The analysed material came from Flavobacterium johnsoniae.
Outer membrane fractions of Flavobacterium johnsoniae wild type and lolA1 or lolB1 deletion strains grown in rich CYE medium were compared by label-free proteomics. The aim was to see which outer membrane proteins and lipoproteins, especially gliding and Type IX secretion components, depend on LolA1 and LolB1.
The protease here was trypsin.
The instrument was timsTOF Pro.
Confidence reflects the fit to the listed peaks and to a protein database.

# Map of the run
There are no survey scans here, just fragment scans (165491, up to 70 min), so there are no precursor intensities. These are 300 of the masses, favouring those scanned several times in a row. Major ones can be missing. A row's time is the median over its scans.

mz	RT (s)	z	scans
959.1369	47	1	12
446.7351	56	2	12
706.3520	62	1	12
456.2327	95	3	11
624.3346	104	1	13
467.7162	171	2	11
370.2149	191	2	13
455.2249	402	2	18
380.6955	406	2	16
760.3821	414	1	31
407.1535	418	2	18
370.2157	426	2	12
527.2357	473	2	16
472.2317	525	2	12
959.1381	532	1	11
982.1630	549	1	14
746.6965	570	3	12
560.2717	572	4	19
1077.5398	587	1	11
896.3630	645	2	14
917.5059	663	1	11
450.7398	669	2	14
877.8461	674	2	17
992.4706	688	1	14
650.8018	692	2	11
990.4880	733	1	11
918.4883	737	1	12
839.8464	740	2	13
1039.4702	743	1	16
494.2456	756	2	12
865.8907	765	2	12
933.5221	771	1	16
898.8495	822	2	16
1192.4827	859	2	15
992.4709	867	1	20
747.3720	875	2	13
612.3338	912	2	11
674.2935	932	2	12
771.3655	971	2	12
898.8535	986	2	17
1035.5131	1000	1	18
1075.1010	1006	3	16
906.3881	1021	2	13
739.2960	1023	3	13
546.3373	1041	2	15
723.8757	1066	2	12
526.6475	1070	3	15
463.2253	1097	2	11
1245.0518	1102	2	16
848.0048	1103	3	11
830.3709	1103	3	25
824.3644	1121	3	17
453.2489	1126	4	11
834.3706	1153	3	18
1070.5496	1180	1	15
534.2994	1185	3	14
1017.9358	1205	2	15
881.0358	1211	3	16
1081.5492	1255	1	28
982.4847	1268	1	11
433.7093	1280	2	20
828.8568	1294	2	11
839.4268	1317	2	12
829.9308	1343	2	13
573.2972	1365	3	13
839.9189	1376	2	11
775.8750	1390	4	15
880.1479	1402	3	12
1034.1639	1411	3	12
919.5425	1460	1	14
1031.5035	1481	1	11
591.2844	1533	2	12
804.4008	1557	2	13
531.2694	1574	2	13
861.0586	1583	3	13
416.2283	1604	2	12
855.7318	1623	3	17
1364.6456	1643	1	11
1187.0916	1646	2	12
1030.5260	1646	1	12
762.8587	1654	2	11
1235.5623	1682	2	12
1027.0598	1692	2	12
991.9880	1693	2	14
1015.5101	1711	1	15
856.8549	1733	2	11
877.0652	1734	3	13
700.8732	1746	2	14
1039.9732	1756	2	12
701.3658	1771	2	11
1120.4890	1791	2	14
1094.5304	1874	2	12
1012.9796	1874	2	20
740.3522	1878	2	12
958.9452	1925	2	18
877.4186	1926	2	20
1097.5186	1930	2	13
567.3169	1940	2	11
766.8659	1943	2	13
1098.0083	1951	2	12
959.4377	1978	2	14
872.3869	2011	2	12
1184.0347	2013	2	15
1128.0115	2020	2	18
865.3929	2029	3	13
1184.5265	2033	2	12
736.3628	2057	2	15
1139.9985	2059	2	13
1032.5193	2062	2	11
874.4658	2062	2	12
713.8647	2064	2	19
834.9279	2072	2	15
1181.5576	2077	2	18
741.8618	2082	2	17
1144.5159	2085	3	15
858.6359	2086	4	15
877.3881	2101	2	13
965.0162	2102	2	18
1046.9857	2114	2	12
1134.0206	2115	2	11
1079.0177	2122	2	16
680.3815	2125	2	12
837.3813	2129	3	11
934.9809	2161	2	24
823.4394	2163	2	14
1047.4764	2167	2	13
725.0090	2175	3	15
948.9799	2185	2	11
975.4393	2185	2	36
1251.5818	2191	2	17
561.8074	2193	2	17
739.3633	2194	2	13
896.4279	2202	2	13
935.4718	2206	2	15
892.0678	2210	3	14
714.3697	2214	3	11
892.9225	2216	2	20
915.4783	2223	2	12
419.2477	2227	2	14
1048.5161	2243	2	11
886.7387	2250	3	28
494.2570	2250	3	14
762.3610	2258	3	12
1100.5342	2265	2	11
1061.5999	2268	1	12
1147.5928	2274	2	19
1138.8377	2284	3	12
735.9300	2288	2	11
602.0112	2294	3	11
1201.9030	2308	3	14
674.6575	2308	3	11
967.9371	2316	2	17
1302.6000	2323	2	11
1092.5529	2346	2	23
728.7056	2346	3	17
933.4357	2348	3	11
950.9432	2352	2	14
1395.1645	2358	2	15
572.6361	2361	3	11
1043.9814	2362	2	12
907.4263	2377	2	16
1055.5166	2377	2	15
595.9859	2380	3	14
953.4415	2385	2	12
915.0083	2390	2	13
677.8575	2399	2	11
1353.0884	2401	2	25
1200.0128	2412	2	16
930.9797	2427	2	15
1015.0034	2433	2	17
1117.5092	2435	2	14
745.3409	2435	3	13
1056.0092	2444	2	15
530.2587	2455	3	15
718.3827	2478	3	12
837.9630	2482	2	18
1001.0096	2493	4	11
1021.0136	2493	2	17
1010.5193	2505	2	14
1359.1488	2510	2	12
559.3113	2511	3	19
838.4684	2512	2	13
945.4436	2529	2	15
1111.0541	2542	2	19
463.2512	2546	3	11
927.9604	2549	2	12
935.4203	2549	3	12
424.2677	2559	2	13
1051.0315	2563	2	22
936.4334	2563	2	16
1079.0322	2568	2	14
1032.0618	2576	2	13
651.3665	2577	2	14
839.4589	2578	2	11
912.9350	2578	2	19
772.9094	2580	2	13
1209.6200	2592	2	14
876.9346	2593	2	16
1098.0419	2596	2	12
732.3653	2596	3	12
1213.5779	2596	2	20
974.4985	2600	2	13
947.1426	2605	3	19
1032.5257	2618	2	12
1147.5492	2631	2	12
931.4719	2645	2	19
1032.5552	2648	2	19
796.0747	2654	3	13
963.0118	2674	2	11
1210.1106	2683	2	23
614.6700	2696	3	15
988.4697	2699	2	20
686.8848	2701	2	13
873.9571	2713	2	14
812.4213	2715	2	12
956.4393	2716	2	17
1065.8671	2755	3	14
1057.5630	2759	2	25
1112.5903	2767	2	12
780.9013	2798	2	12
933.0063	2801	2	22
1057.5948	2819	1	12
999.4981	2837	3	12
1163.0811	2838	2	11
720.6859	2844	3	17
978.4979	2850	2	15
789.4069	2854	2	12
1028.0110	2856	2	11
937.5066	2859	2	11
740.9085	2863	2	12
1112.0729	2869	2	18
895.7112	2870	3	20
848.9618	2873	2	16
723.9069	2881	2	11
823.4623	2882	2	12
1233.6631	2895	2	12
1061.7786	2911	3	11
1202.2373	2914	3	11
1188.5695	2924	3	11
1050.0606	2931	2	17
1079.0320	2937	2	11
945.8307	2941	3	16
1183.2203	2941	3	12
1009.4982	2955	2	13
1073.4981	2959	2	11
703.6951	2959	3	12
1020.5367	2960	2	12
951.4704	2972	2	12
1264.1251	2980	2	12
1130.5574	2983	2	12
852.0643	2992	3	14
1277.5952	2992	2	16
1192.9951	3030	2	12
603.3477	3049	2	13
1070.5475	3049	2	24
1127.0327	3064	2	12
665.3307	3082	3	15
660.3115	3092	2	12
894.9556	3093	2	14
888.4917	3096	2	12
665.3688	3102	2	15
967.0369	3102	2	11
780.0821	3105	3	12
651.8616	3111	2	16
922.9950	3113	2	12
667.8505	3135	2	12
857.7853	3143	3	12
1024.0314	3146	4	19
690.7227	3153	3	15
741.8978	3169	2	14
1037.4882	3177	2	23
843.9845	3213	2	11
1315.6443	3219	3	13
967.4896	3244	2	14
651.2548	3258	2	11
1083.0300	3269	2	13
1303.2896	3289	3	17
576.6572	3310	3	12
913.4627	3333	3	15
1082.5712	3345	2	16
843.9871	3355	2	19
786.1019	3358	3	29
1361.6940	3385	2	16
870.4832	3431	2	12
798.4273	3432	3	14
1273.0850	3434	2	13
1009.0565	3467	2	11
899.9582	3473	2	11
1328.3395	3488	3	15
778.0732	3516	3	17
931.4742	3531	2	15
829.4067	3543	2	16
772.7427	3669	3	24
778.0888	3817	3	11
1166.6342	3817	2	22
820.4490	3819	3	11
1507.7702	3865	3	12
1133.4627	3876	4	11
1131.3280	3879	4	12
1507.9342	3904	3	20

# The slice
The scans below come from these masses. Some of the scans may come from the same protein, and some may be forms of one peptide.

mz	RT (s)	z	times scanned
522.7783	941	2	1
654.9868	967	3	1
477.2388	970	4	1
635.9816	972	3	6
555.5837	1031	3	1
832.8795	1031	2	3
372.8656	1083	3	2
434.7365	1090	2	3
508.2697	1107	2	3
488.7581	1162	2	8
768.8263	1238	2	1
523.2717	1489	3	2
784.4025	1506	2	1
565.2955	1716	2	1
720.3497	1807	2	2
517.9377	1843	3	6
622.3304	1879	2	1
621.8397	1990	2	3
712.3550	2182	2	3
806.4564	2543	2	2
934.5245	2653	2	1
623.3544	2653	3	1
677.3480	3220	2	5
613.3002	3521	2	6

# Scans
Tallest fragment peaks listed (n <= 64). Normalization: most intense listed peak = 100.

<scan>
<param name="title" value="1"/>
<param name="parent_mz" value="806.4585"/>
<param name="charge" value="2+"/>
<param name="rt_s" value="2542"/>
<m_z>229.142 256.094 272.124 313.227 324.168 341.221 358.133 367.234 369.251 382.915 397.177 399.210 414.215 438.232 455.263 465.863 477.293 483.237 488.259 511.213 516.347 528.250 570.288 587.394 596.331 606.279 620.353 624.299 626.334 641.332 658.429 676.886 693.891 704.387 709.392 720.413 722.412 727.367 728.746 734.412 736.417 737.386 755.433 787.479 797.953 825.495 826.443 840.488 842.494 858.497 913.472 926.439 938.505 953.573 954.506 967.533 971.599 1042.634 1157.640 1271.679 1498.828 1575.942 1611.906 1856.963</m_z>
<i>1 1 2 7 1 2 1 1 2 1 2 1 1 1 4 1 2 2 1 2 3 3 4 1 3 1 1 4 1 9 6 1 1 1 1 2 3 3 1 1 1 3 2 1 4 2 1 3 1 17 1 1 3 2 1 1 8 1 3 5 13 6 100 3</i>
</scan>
Ion assignments: internal AEA 272.124, y3-H2O 313.227, b4 341.221, b5-NH3 438.232, b5 455.263, y9-H2O²⁺ 477.293, y4 516.347, b6 570.288, y5 587.394, b7-NH3 624.299, b7 641.332, y6 658.429, b8-H2O 736.417, b8-NH3 737.386, y7 787.479, parent-NH3²⁺ 797.953, y8-H2O 840.488, y8 858.497, y9-H2O 953.573, b10 954.506, y9 971.599, y10 1042.634, y11 1157.640, y12 1271.679, y15 1498.828
Rank 1: IGGLNDAIAEAAK[Carbamidomethyl]IAK (leaning)

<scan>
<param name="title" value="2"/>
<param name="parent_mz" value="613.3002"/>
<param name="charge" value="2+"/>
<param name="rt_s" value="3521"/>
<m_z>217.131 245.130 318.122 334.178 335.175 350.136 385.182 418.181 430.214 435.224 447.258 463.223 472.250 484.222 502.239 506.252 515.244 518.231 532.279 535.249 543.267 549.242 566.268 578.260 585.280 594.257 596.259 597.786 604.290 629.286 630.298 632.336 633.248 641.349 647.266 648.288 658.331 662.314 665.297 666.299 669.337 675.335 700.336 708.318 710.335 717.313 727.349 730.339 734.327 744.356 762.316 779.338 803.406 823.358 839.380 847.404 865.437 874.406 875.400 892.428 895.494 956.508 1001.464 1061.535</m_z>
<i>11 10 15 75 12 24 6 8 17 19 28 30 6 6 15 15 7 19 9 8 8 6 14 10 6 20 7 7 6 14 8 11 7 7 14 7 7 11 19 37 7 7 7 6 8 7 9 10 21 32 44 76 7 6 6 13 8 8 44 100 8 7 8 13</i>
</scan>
Ion assignments: internal LM 245.130, y3 334.178, b3 350.136, internal LMAN 430.214, a4 435.224, y4 447.258, b4 463.223, a5 566.268, b5 594.257, parent-H2O²⁺ 604.290, y6 632.336, b6 665.297, b7-NH3 762.316, b7 779.338, b8-H2O 874.406, b8-NH3 875.400, b8 892.428
Rank 1: FSDLMANLPFA (confident)

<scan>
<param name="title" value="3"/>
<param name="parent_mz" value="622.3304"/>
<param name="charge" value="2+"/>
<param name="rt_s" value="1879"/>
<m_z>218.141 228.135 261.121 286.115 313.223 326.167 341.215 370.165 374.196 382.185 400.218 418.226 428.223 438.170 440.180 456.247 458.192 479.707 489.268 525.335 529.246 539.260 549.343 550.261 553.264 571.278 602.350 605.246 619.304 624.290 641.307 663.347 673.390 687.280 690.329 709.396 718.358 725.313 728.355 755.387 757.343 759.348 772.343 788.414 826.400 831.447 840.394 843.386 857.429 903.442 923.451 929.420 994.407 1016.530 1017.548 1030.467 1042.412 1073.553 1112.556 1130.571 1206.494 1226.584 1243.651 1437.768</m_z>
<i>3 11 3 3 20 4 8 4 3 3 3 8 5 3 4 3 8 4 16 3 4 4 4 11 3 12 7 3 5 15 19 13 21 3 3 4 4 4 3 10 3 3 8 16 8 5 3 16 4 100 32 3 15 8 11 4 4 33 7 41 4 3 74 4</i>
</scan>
Ion assignments: b3 228.135, a4 313.223, b4 341.215, y4-H2O 400.218, y4 418.226, b5 456.247, y5 489.268, b6-H2O 553.264, b6 571.278, y6 602.350, b7-H2O 624.290, y7 673.390, b8 755.387, y8 788.414, y9 903.442, y10 1016.530, y11 1073.553, y12-H2O 1112.556, y12 1130.571, parent 1243.651
Rank 1: IGGLN[Deamidated]DAIAEAAK (confident)

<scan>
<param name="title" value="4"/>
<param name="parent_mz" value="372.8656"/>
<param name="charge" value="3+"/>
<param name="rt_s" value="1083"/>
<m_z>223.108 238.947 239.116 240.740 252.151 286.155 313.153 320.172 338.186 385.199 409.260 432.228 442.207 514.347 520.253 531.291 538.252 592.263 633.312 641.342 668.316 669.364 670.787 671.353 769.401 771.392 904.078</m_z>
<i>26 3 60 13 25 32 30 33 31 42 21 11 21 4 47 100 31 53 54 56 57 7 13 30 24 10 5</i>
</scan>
Ion assignments: y7²⁺ 385.199, y4 432.228, y5 531.291, y7 769.401
Rank 1: TFVTHVAEGR (fairly confident)

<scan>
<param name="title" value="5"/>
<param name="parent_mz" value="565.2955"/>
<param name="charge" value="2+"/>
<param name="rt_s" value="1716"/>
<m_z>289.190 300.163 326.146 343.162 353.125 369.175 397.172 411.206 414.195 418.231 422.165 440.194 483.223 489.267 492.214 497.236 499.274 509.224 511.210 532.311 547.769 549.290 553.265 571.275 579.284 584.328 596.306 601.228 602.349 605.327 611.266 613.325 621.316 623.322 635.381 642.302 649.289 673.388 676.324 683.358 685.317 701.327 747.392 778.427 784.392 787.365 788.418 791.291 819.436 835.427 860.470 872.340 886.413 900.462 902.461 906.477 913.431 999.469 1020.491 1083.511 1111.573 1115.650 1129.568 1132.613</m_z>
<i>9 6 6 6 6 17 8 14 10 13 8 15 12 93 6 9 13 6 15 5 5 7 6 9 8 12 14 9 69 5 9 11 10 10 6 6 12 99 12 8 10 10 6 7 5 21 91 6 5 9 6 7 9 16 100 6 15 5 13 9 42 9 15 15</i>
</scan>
Compared with scan 3, this peptide measures about 114.07 Da lighter. Recurring here: scan 3's y4, y5, y6, y7 and y8. Moved by the same mass: scan 3's y10 to 902.461 (y9 here).
Ion assignments: y3 289.190, internal LND 343.162, y4 418.231, y5 489.267, y10-H2O²⁺ 499.274, b6-NH3 511.210, y6 602.349, b7-H2O 623.322, y7 673.388, y8 788.418, y9 902.461
Rank 1: GGLNDAIAEAAK (confident)

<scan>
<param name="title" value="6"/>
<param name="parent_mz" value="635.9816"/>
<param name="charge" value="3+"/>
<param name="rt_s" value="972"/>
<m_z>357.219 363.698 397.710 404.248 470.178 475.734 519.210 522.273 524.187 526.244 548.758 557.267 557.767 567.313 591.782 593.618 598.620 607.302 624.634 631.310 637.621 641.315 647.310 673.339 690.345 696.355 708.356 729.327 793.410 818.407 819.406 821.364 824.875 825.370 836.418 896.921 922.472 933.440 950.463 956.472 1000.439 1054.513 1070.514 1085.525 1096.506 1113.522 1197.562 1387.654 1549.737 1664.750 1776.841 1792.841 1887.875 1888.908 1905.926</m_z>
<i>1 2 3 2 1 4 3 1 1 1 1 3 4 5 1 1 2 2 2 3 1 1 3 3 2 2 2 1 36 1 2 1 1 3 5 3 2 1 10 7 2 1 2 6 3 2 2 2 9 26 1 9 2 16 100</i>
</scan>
Ion assignments: b3 357.219, y3 404.248, b8²⁺ 475.734, internal PEYE 519.210, b9-NH3²⁺ 548.758, b9²⁺ 557.267, b9²⁺ M+1 557.767, y4 567.313, b5 607.302, y10-H2O²⁺ 641.315, b6-H2O 690.345, y5 696.355, b6 708.356, y6 793.410, b7-H2O 818.407, b7 836.418, y14²⁺ 896.921, b8-NH3 933.440, b8 950.463, y7 956.472, y8 1070.514, a9 1085.525, b9-NH3 1096.506, b9 1113.522, y12 1549.737, y13 1664.750, y14 1792.841, parent 1905.926
Rank 1: IKDYSTQNYPEYEKK (confident)

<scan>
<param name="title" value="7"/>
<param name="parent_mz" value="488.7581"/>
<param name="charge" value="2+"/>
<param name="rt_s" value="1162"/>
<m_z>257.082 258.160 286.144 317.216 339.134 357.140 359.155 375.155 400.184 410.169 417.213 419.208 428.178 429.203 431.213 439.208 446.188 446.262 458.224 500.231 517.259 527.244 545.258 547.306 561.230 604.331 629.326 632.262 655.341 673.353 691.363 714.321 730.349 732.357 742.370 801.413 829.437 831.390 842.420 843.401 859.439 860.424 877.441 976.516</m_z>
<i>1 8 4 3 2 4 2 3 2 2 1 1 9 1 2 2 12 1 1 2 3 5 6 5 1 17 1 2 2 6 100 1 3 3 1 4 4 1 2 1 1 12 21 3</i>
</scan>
Ion assignments: a2 258.160, y3 317.216, internal GTEA 359.155, y4 446.262, y5 547.306, y6 604.331, y7-H2O 673.353, y7 691.363, y8-H2O 859.439, y8-NH3 860.424, y8 877.441, parent 976.516
Rank 1: VWSGTEAVK (confident)

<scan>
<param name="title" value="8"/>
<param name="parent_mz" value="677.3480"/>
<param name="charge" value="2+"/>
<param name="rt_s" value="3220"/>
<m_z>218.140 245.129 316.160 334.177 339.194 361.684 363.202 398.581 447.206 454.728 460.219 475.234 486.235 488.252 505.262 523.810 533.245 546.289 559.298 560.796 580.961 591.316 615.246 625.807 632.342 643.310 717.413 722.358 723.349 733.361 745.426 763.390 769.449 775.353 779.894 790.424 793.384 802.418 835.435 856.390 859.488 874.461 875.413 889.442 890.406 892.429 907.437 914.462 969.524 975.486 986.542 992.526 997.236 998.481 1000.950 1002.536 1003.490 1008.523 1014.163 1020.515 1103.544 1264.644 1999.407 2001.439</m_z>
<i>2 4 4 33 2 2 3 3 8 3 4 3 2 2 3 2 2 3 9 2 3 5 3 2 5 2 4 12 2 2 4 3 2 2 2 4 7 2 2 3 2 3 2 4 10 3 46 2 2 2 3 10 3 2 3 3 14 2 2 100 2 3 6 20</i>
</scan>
Compared with scan 2, the neutral mass is about 128.10 Da heavier. Shared peaks include that scan's y3 and y6. Shifted by that mass: scan 2's b4 to 591.316 (b5 here), b5 to 722.358 (b6 here), b6 to 793.384 (b7 here), b7 to 907.437 (b8 here), b8 to 1020.515 (b9 here).
Ion assignments: internal PF 245.129, y3 334.177, b6²⁺ 361.684, b3 363.202, b4-H2O 460.219, b10²⁺ 559.298, b5 591.316, y6 632.342, b6 722.358, y7 763.390, b7 793.384, b8-NH3 890.406, b8 907.437, a9 992.526, b9-NH3 1003.490, b9 1020.515, b11 1264.644
Rank 1: KFSDLMANLPFA (confident)

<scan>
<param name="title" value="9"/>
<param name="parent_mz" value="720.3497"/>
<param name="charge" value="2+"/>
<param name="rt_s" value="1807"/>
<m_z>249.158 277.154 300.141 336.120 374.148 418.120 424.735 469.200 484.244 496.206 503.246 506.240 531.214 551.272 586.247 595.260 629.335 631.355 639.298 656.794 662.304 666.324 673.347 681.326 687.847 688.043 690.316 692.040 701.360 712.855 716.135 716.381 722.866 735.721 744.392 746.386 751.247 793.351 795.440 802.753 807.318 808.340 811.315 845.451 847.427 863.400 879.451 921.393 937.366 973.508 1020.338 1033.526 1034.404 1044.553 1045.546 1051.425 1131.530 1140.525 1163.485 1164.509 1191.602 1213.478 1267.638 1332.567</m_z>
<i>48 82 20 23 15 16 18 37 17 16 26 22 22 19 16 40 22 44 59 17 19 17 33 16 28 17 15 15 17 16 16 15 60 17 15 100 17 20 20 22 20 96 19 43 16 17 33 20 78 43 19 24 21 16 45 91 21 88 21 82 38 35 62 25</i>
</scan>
Ion assignments: b5 595.260, y6 631.355, y7 746.386, y8 845.451, y9 973.508, y10 1044.553, y11 1191.602
Rank 1: M[Oxidation]TFAQVDSIAQGR (confident)

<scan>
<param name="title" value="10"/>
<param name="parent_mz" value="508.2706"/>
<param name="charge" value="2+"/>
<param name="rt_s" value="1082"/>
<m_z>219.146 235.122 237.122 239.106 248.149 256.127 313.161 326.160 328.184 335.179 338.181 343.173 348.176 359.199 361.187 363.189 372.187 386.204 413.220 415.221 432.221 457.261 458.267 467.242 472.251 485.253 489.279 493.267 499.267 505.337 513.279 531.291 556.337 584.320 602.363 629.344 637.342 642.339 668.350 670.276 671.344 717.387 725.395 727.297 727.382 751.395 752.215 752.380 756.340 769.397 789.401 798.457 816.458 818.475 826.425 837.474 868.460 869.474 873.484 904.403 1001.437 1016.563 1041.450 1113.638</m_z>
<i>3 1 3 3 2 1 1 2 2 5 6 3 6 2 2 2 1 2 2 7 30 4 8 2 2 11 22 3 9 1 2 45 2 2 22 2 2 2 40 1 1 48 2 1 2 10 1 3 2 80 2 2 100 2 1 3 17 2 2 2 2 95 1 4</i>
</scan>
Compared with scan 4, this peptide measures about 101.05 Da lighter. The peaks in common include that scan's y4, y5 and y7.
Ion assignments: b6²⁺ 328.184, internal VTH 338.181, y3-H2O 343.173, y3 361.187, y4 432.221, a4 457.261, b4-H2O 467.242, b4 485.253, parent-H2O²⁺ 499.267, y5-H2O 513.279, y5 531.291, b5 584.320, b6-H2O 637.342, y6 668.350, y7-H2O 751.395, y7-NH3 752.380, y7 769.397, y8 868.460
Rank 1: FVTHVAEGR (confident)

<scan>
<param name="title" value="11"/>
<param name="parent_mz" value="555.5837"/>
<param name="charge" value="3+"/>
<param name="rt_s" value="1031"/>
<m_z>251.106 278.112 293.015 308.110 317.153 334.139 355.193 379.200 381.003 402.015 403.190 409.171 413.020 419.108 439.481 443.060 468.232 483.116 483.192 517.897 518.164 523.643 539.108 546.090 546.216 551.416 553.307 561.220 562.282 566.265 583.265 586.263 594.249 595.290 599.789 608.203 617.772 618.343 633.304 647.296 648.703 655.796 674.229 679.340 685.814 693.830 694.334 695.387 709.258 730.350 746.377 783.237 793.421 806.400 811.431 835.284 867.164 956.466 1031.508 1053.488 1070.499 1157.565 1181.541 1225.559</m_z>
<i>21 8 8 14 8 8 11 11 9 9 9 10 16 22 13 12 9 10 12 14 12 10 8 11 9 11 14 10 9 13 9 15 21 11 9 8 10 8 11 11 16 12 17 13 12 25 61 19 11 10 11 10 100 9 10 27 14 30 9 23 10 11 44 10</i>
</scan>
Compared with scan 6, this peptide measures about 241.19 Da lighter. The peaks in common include scan 6's y6, y7 and y8.
Ion assignments: a2 251.106, y9²⁺ 599.789, y5-NH3 679.340, y11²⁺ 693.830, y6 793.421, y7 956.466, y8-NH3 1053.488, y8 1070.499, y9-NH3 1181.541
Rank 1: DYSTQNYPEYEKK (fairly confident)

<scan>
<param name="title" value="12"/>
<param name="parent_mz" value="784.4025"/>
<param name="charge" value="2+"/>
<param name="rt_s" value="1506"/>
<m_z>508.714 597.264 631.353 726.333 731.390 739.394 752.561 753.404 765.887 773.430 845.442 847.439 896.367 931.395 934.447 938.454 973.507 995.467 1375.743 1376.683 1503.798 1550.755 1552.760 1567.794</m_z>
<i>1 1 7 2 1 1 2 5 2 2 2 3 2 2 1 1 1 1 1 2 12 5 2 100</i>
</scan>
Against scan 9, this peptide measures about 128.11 Da heavier. Recurring here: that scan's y6, y8 and y9.
Ion assignments: y6 631.353, y8 845.442, y9 973.507, parent 1567.794
Rank 1: KM[Oxidation]TFAQVDSIAQGR (tentative)

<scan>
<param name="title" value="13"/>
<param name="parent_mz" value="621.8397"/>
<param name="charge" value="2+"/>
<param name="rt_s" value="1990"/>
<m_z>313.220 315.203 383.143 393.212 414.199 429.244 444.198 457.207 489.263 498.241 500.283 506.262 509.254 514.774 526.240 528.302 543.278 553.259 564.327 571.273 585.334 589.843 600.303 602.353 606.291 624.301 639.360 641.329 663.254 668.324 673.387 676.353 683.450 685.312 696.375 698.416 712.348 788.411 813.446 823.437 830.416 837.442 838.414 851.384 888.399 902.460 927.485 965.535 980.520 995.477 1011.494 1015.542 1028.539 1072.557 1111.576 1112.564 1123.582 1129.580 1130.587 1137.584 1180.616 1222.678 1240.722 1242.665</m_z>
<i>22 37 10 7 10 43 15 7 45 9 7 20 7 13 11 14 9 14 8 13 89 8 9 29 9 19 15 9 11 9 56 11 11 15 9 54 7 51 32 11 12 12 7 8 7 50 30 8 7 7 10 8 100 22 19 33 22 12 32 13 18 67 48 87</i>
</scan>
Compared with scan 3, the neutral mass is about 0.98 Da lighter. Shared peaks include scan 3's y5, y6, y7 and y8. Shifted by that mass: scan 3's y9 to 902.460, y10 to 1015.542, y11 to 1072.557, y12 to 1129.580.
Ion assignments: internal LNDA 414.199, y5 489.263, b6-NH3 553.259, y6-NH3 585.334, y6 602.353, b7-NH3 624.301, b7 641.329, y7 673.387, y8 788.411, y9 902.460, y10 1015.542, y11 1072.557, y12-H2O 1111.576, y12-NH3 1112.564, y12 1129.580, parent 1242.665
Rank 1: IGGLNDAIAEAAK (confident)
Probable co-eluting peptide: VLTNDLGVNPAK/2 at m/z 620.85, with y3 315.203, y4 429.244, b5 543.278, y7 698.416, y8 813.446, y9 927.485, y10 1028.539

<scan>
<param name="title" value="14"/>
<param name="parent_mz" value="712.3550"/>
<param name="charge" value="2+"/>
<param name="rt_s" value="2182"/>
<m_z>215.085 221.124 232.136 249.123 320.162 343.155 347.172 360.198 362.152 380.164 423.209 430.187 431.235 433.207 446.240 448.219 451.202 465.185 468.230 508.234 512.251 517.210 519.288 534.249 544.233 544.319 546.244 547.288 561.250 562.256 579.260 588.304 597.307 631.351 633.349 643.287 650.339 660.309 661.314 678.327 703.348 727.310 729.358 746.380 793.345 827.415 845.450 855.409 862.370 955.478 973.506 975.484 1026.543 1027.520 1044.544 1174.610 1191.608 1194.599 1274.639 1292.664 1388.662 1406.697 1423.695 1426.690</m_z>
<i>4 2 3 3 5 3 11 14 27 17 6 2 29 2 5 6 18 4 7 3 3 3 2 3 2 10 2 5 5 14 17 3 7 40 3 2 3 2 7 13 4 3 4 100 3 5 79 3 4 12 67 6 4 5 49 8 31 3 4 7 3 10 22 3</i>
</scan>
Relative to scan 9, the neutral mass is about 15.99 Da lighter. Shared peaks include scan 9's y6, y7, y8, y9, y10 and y11. Moved by the same mass: that scan's b5 to 579.260.
Ion assignments: b2-H2O 215.085, internal TF 249.123, internal TFA 320.162, internal FAQ 347.172, y3 360.198, b3-H2O 362.152, b3 380.164, a4 423.209, y4 431.235, internal FAQV 446.240, internal TFAQ 448.219, b4 451.202, y5 544.319, b5-H2O 561.250, b5 579.260, y6 631.351, b6-H2O 660.309, b6 678.327, parent-H2O²⁺ 703.348, y7-NH3 729.358, y7 746.380, b7 793.345, y8 845.450, b8-H2O 862.370, y9 973.506, y10-H2O 1026.543, y10-NH3 1027.520, y10 1044.544, y11 1191.608, y12-H2O 1274.639, y12 1292.664, parent 1423.695
Rank 1: MTFAQVDSIAQGR (confident)

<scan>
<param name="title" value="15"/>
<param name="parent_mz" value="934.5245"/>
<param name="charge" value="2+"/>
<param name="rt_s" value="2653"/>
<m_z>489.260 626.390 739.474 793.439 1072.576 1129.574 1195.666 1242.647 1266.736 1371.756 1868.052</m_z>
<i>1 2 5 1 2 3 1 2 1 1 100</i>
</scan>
Compared with scan 13, the neutral mass is about 625.37 Da heavier. Shared peaks include that scan's y5, y11 and y12.
Ion assignments: y5 489.260, b6 626.390, b7 739.474, y11 1072.576, y12 1129.574, b12 1195.666, y13 1242.647, parent 1868.052
Rank 1: IGLVDKIGGLNDAIAEAAK (fairly confident)

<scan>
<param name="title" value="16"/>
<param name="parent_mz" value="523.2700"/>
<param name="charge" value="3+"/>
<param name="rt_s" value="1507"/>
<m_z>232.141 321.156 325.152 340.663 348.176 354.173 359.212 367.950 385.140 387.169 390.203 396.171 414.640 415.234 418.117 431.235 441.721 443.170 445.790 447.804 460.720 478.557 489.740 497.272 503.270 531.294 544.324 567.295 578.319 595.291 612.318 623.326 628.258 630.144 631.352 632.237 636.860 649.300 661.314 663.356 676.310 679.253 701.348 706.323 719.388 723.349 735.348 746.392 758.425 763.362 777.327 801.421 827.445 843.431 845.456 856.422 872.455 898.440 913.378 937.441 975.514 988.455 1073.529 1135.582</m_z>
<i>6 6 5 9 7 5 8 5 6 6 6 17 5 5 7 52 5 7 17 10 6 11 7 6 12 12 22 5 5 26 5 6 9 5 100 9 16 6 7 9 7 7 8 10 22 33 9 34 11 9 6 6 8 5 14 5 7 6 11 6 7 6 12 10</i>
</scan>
Relative to scan 9, the neutral mass is about 128.10 Da heavier. Shared peaks include scan 9's y6, y7 and y8. Moved by the same mass: scan 9's b5 to 723.349 (b6 here).
Ion assignments: y2 232.141, y4 431.235, b8-NH3²⁺ 460.720, b5-CH4SO 531.294, y5 544.324, a5 567.295, b5 595.291, y6 631.352, b6-NH3 706.323, b6 723.349, y7 746.392, b7-CH4SO 758.425, y8-H2O 827.445, y8 845.456, b8 937.441
Rank 1: KM[Oxidation]TFAQVDSIAQGR (confident)

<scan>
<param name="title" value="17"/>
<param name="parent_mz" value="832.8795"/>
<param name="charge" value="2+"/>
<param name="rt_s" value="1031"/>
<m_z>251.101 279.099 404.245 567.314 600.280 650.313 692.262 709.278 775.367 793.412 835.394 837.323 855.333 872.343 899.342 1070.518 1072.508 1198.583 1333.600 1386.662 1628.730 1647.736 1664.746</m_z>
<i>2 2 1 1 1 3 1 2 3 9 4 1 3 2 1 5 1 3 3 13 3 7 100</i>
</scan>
Against scan 6, this peptide measures about 241.18 Da lighter. The peaks in common include scan 6's y3, y4, y6 and y8. Shifted by that mass: that scan's b8 to 709.278 (b6 here), b9 to 872.343 (b7 here).
Ion assignments: a2 251.101, b2 279.099, y3 404.245, y4 567.314, y10²⁺ 650.313, b6-NH3 692.262, b6 709.278, y12²⁺ 775.367, y6 793.412, b7 872.343, y8 1070.518, y9 1198.583, y11 1386.662, parent 1664.746
Rank 1: DYSTQNYPEYEKK (confident)

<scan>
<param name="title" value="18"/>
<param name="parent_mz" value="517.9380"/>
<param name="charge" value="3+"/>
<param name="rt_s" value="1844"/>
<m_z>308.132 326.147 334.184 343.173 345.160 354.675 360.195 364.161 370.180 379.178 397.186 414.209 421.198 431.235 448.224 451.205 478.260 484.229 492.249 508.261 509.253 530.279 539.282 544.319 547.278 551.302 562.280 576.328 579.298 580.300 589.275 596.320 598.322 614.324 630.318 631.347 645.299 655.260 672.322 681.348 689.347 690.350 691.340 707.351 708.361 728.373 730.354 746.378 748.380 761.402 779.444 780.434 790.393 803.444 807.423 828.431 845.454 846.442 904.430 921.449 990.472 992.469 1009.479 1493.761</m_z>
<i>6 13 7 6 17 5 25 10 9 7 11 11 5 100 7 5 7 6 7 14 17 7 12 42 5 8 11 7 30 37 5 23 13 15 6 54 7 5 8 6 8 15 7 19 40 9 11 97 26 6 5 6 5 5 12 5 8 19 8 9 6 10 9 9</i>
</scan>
Against scan 16, the neutral mass is about 16.00 Da lighter. Recurring here: that scan's y4, y5, y6, y7 and y8. Moved by the same mass: that scan's b5 to 579.298, b6 to 707.351, b8 to 921.449.
Ion assignments: b3-H2O 343.173, y3 360.195, y4-NH3 414.209, y4 431.235, y9-H2O²⁺ 478.260, b4 508.261, y5 544.319, a5 551.302, b5-NH3 562.280, b5 579.298, y11²⁺ 596.320, y6-NH3 614.324, y6 631.347, b13²⁺ 689.347, b6 707.351, y7-H2O 728.373, y7 746.378, y8-NH3 828.431, y8 845.454, b8-NH3 904.430, b8 921.449, b9-H2O 990.472
Rank 1: KMTFAQVDSIAQGR (confident)

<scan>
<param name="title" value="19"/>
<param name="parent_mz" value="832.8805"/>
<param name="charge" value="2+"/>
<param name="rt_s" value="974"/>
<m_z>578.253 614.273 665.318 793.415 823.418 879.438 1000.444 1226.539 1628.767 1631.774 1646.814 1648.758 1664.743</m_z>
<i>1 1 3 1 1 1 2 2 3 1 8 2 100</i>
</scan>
Ion assignments: b5-NH3 578.253, y5 665.318, b8 1000.444, b10 1226.539, parent 1664.743
Rank 1: KDYSTQNYPEYEK (tentative)

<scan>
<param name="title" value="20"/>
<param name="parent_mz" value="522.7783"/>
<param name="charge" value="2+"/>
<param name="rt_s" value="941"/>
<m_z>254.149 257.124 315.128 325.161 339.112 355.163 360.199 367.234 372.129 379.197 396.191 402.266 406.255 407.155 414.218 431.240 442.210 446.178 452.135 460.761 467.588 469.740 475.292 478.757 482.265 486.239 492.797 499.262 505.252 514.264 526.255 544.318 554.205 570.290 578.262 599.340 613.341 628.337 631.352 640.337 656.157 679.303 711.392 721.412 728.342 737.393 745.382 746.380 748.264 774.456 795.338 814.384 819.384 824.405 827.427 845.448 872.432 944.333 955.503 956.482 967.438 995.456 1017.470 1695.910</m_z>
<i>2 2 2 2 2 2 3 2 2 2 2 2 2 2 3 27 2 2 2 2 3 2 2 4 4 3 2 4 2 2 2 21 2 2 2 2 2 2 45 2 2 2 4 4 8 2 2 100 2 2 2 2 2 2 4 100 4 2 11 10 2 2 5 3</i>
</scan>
Compared with scan 14, this peptide measures about 379.15 Da lighter. The peaks in common include scan 14's y3, y4, y5, y6, y7 and y8.
Ion assignments: internal AQG 257.124, y3 360.199, b4-H2O 396.191, y8-H2O²⁺ 414.218, y4 431.240, parent-NH3²⁺ 514.264, y5 544.318, y6-H2O 613.341, y6 631.352, y7 746.380, y8 845.448, y9-H2O 955.503, y9-NH3 956.482
Rank 1: AQVDSIAQGR (confident)

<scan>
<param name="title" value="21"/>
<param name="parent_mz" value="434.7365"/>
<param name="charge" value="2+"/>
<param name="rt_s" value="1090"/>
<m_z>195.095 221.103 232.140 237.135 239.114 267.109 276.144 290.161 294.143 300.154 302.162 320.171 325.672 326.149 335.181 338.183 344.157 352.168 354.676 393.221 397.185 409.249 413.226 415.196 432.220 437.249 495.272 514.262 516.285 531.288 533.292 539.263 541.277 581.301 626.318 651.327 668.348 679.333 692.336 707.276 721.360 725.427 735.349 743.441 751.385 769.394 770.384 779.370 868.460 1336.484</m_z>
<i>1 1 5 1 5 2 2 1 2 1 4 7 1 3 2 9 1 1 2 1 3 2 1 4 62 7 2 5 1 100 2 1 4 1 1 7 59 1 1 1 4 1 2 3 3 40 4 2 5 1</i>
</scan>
Relative to scan 10, the neutral mass is about 147.07 Da lighter. The peaks in common include scan 10's y4, y5, y6 and y7. Shifted by that mass: scan 10's b4 to 338.183 (b3 here), b5 to 437.249 (b4 here).
Ion assignments: internal TH-H2O 221.103, y2 232.140, internal HV 237.135, internal TH 239.114, internal VAE 300.154, b3-H2O 320.171, y6-H2O²⁺ 325.672, b3 338.183, y3-NH3 344.157, y4-NH3 415.196, y4 432.220, b4 437.249, y5-NH3 514.262, y5 531.288, y6 668.348, y7-H2O 751.385, y7 769.394, parent 868.460
Rank 1: VTHVAEGR (confident)

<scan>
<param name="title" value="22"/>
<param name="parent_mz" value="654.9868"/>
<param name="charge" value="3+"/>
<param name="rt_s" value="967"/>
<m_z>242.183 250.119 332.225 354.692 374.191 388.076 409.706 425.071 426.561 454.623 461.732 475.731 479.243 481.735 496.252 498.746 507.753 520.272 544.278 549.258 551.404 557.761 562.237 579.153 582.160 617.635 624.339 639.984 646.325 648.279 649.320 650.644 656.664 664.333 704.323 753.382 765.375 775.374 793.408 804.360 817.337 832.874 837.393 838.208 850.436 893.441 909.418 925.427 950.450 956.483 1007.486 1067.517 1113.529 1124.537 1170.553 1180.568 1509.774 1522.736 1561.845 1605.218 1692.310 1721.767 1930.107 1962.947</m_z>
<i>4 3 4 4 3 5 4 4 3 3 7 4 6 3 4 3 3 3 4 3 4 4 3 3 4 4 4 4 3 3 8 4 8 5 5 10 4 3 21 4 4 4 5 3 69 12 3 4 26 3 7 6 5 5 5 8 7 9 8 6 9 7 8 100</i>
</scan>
Relative to scan 6, this peptide measures about 57.02 Da heavier. Shared peaks include scan 6's b8, b8²⁺ and b9. Shifted by that mass, divided by the ion's charge: that scan's y4 to 624.339, y5 to 753.382, y6 to 850.436, y13 to 1721.767, y14²⁺ to 925.427.
Ion assignments: b2 242.183, y2 332.225, b7-H2O²⁺ 409.706, b8²⁺ 475.731, y7-NH3²⁺ 498.746, b4 520.272, y4 624.339, parent-NH3³⁺ 649.320, internal PEYEK[Carbamidomethyl] 704.323, y5 753.382, y6 850.436, y14²⁺ 925.427, b8 950.450, b9 1113.529, y13 1721.767, parent 1962.947
Rank 1: IKDYSTQNYPEYEK[Carbamidomethyl]K (tentative) or IKDYSTQNYPEYEKK[Carbamidomethyl] (doubtful)
Same sequence; the site is what is uncertain.

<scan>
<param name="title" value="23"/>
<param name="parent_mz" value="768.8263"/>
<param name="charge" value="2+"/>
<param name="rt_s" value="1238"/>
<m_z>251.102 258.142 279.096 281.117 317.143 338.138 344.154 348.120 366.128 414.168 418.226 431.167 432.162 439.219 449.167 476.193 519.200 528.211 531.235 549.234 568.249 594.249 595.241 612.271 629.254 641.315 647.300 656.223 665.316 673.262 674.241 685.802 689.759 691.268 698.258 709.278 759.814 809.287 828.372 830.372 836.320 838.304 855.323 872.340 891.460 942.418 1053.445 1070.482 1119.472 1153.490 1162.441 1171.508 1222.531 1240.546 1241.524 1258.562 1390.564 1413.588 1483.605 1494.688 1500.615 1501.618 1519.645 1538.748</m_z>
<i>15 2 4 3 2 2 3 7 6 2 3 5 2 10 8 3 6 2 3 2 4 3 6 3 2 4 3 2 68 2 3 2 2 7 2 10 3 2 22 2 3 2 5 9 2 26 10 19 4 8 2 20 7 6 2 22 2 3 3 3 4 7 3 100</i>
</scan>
Against scan 11, this peptide measures about 128.09 Da lighter. Shifted by that mass: scan 11's y6 to 665.316 (y5 here), y7 to 828.372 (y6 here), y8 to 942.418 (y7 here).
Ion assignments: a2 251.102, y2-H2O 258.142, b2 279.096, internal STQ 317.143, a3 338.138, internal TQN 344.154, b3-H2O 348.120, b3 366.128, y3 439.219, b4-H2O 449.167, b5 595.241, y5-H2O 647.300, y5 665.316, b6-H2O 691.268, b6 709.278, parent-H2O²⁺ 759.814, y6 828.372, b7-NH3 855.323, b7 872.340, y7 942.418, y8-NH3 1053.445, y8 1070.482, y9 1171.508, y10-H2O 1240.546, y10-NH3 1241.524, y10 1258.562, b11 1390.564
Rank 1: DYSTQNYPEYEK (confident)

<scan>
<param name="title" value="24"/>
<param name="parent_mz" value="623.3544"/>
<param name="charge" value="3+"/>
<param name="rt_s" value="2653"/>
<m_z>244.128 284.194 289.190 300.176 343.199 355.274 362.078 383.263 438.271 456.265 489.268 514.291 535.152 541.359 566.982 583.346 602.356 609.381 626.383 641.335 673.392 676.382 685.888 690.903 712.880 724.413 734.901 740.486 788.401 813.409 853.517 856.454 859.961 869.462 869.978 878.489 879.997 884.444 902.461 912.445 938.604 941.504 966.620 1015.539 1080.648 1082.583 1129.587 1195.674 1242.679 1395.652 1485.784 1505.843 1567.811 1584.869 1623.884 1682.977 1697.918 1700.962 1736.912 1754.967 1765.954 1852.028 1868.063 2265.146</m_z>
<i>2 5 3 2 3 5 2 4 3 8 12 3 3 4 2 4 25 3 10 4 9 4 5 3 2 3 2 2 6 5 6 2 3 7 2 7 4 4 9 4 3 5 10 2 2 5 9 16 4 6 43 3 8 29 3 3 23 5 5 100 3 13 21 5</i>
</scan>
Same neutral mass as scan 15, at another charge and at about the same time. Shared peaks include scan 15's b6, b12, y5 and y12.
Ion assignments: internal DK 244.128, b3 284.194, y3 289.190, internal VDK 343.199, a4 355.274, b4 383.263, y5 489.268, y6 602.356, b6 626.383, y7 673.392, y14²⁺ 685.888, y8 788.401, b9 853.517, y18-NH3²⁺ 869.462, y9-H2O 884.444, y9 902.461, y10 1015.539, b11 1080.648, y12 1129.587, b12 1195.674, y13 1242.679, y15 1485.784, y16-NH3 1567.811, y16 1584.869, y17 1697.918, y18 1754.967, parent 1868.063
Rank 1: IGLVDKIGGLNDAIAEAAK (confident)

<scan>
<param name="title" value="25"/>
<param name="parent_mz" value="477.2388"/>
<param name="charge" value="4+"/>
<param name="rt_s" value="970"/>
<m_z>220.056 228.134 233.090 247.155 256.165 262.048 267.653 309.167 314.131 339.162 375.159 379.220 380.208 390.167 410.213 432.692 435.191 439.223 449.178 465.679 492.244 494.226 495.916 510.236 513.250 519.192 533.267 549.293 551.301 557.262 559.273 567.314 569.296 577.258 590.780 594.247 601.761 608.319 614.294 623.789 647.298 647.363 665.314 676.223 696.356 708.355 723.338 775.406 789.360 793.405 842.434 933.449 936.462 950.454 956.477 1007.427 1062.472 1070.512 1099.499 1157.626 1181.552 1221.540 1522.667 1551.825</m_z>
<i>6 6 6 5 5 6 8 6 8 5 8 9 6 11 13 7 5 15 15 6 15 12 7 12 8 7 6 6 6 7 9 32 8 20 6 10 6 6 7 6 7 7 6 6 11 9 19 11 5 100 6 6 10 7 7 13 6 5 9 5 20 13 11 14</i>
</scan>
Same neutral mass as scan 6, in a different charge state and at about the same time. Shared peaks include scan 6's b6, b8, b9²⁺, y4, y5, y6, y7 and y8.
Ion assignments: internal YPE 390.167, internal KDYS 494.226, b9²⁺ 557.262, y4 567.314, y9-H2O²⁺ 590.780, internal PEYEK 647.298, y5 696.356, b6 708.355, y6-H2O 775.406, y6 793.405, b8 950.454, y7 956.477, y8 1070.512, y9-NH3 1181.552
Rank 1: IKDYSTQNYPEYEKK (fairly confident)

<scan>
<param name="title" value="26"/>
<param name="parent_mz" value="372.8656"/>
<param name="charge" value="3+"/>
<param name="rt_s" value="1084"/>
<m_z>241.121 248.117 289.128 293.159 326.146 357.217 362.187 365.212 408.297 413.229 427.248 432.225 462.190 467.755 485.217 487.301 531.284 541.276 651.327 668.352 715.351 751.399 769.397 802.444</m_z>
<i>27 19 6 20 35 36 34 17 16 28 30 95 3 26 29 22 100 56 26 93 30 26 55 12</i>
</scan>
Same precursor as scan 4 and at about the same time. Shared peaks include scan 4's y4, y5 and y7.
Ion assignments: y4 432.225, y5 531.284, y6-NH3 651.327, y6 668.352, y7-H2O 751.399, y7 769.397
Rank 1: TFVTHVAEGR (fairly confident)

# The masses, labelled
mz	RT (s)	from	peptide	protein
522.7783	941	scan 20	AQVDSIAQGR	Protease-4 (A0A1M5G010)
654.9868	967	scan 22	IKDYSTQNYPEYEK[Carbamidomethyl]K (uncertain)	Protease-4 (A0A1M5G010), if the peptide is right
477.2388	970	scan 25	IKDYSTQNYPEYEKK	Protease-4 (A0A1M5G010)
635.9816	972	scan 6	IKDYSTQNYPEYEKK	Protease-4 (A0A1M5G010)
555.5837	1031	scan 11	DYSTQNYPEYEKK	Protease-4 (A0A1M5G010)
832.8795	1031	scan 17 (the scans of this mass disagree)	DYSTQNYPEYEKK	Protease-4 (A0A1M5G010)
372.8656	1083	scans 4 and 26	TFVTHVAEGR	Protease-4 (A0A1M5G010)
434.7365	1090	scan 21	VTHVAEGR	Protease-4 (A0A1M5G010)
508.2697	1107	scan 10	FVTHVAEGR	Protease-4 (A0A1M5G010)
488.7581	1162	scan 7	VWSGTEAVK	Protease-4 (A0A1M5G010)
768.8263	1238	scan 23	DYSTQNYPEYEK	Protease-4 (A0A1M5G010)
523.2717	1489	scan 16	KM[Oxidation]TFAQVDSIAQGR	Protease-4 (A0A1M5G010)
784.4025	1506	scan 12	KM[Oxidation]TFAQVDSIAQGR (uncertain)	Protease-4 (A0A1M5G010), if the peptide is right
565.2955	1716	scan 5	GGLNDAIAEAAK	Protease-4 (A0A1M5G010)
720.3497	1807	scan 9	M[Oxidation]TFAQVDSIAQGR	Protease-4 (A0A1M5G010)
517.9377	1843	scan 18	KMTFAQVDSIAQGR	Protease-4 (A0A1M5G010)
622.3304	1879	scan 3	IGGLN[Deamidated]DAIAEAAK	Protease-4 (A0A1M5G010)
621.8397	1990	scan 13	IGGLNDAIAEAAK	Protease-4 (A0A1M5G010)
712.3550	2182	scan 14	MTFAQVDSIAQGR	Protease-4 (A0A1M5G010)
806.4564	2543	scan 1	IGGLNDAIAEAAK[Carbamidomethyl]IAK (uncertain)	Protease-4 (A0A1M5G010), if the peptide is right
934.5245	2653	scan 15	IGLVDKIGGLNDAIAEAAK	Protease-4 (A0A1M5G010)
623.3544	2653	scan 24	IGLVDKIGGLNDAIAEAAK	Protease-4 (A0A1M5G010)
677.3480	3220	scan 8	KFSDLMANLPFA	Protease-4 (A0A1M5G010)
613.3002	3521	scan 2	FSDLMANLPFA	Protease-4 (A0A1M5G010)

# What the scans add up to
- Scans 2, 3, 4, 5, 6, 7, 8, 9, 10, 11, 13, 14, 15, 16, 17, 18, 20, 21, 23, 24, 25 and 26: 15 peptides of Protease-4 (SAMN05444388_101194, A0A1M5G010). These scans cover residues 463-514 and 518-543 of its 585 residues. Scans 1, 12, 19 and 22 may belong here too.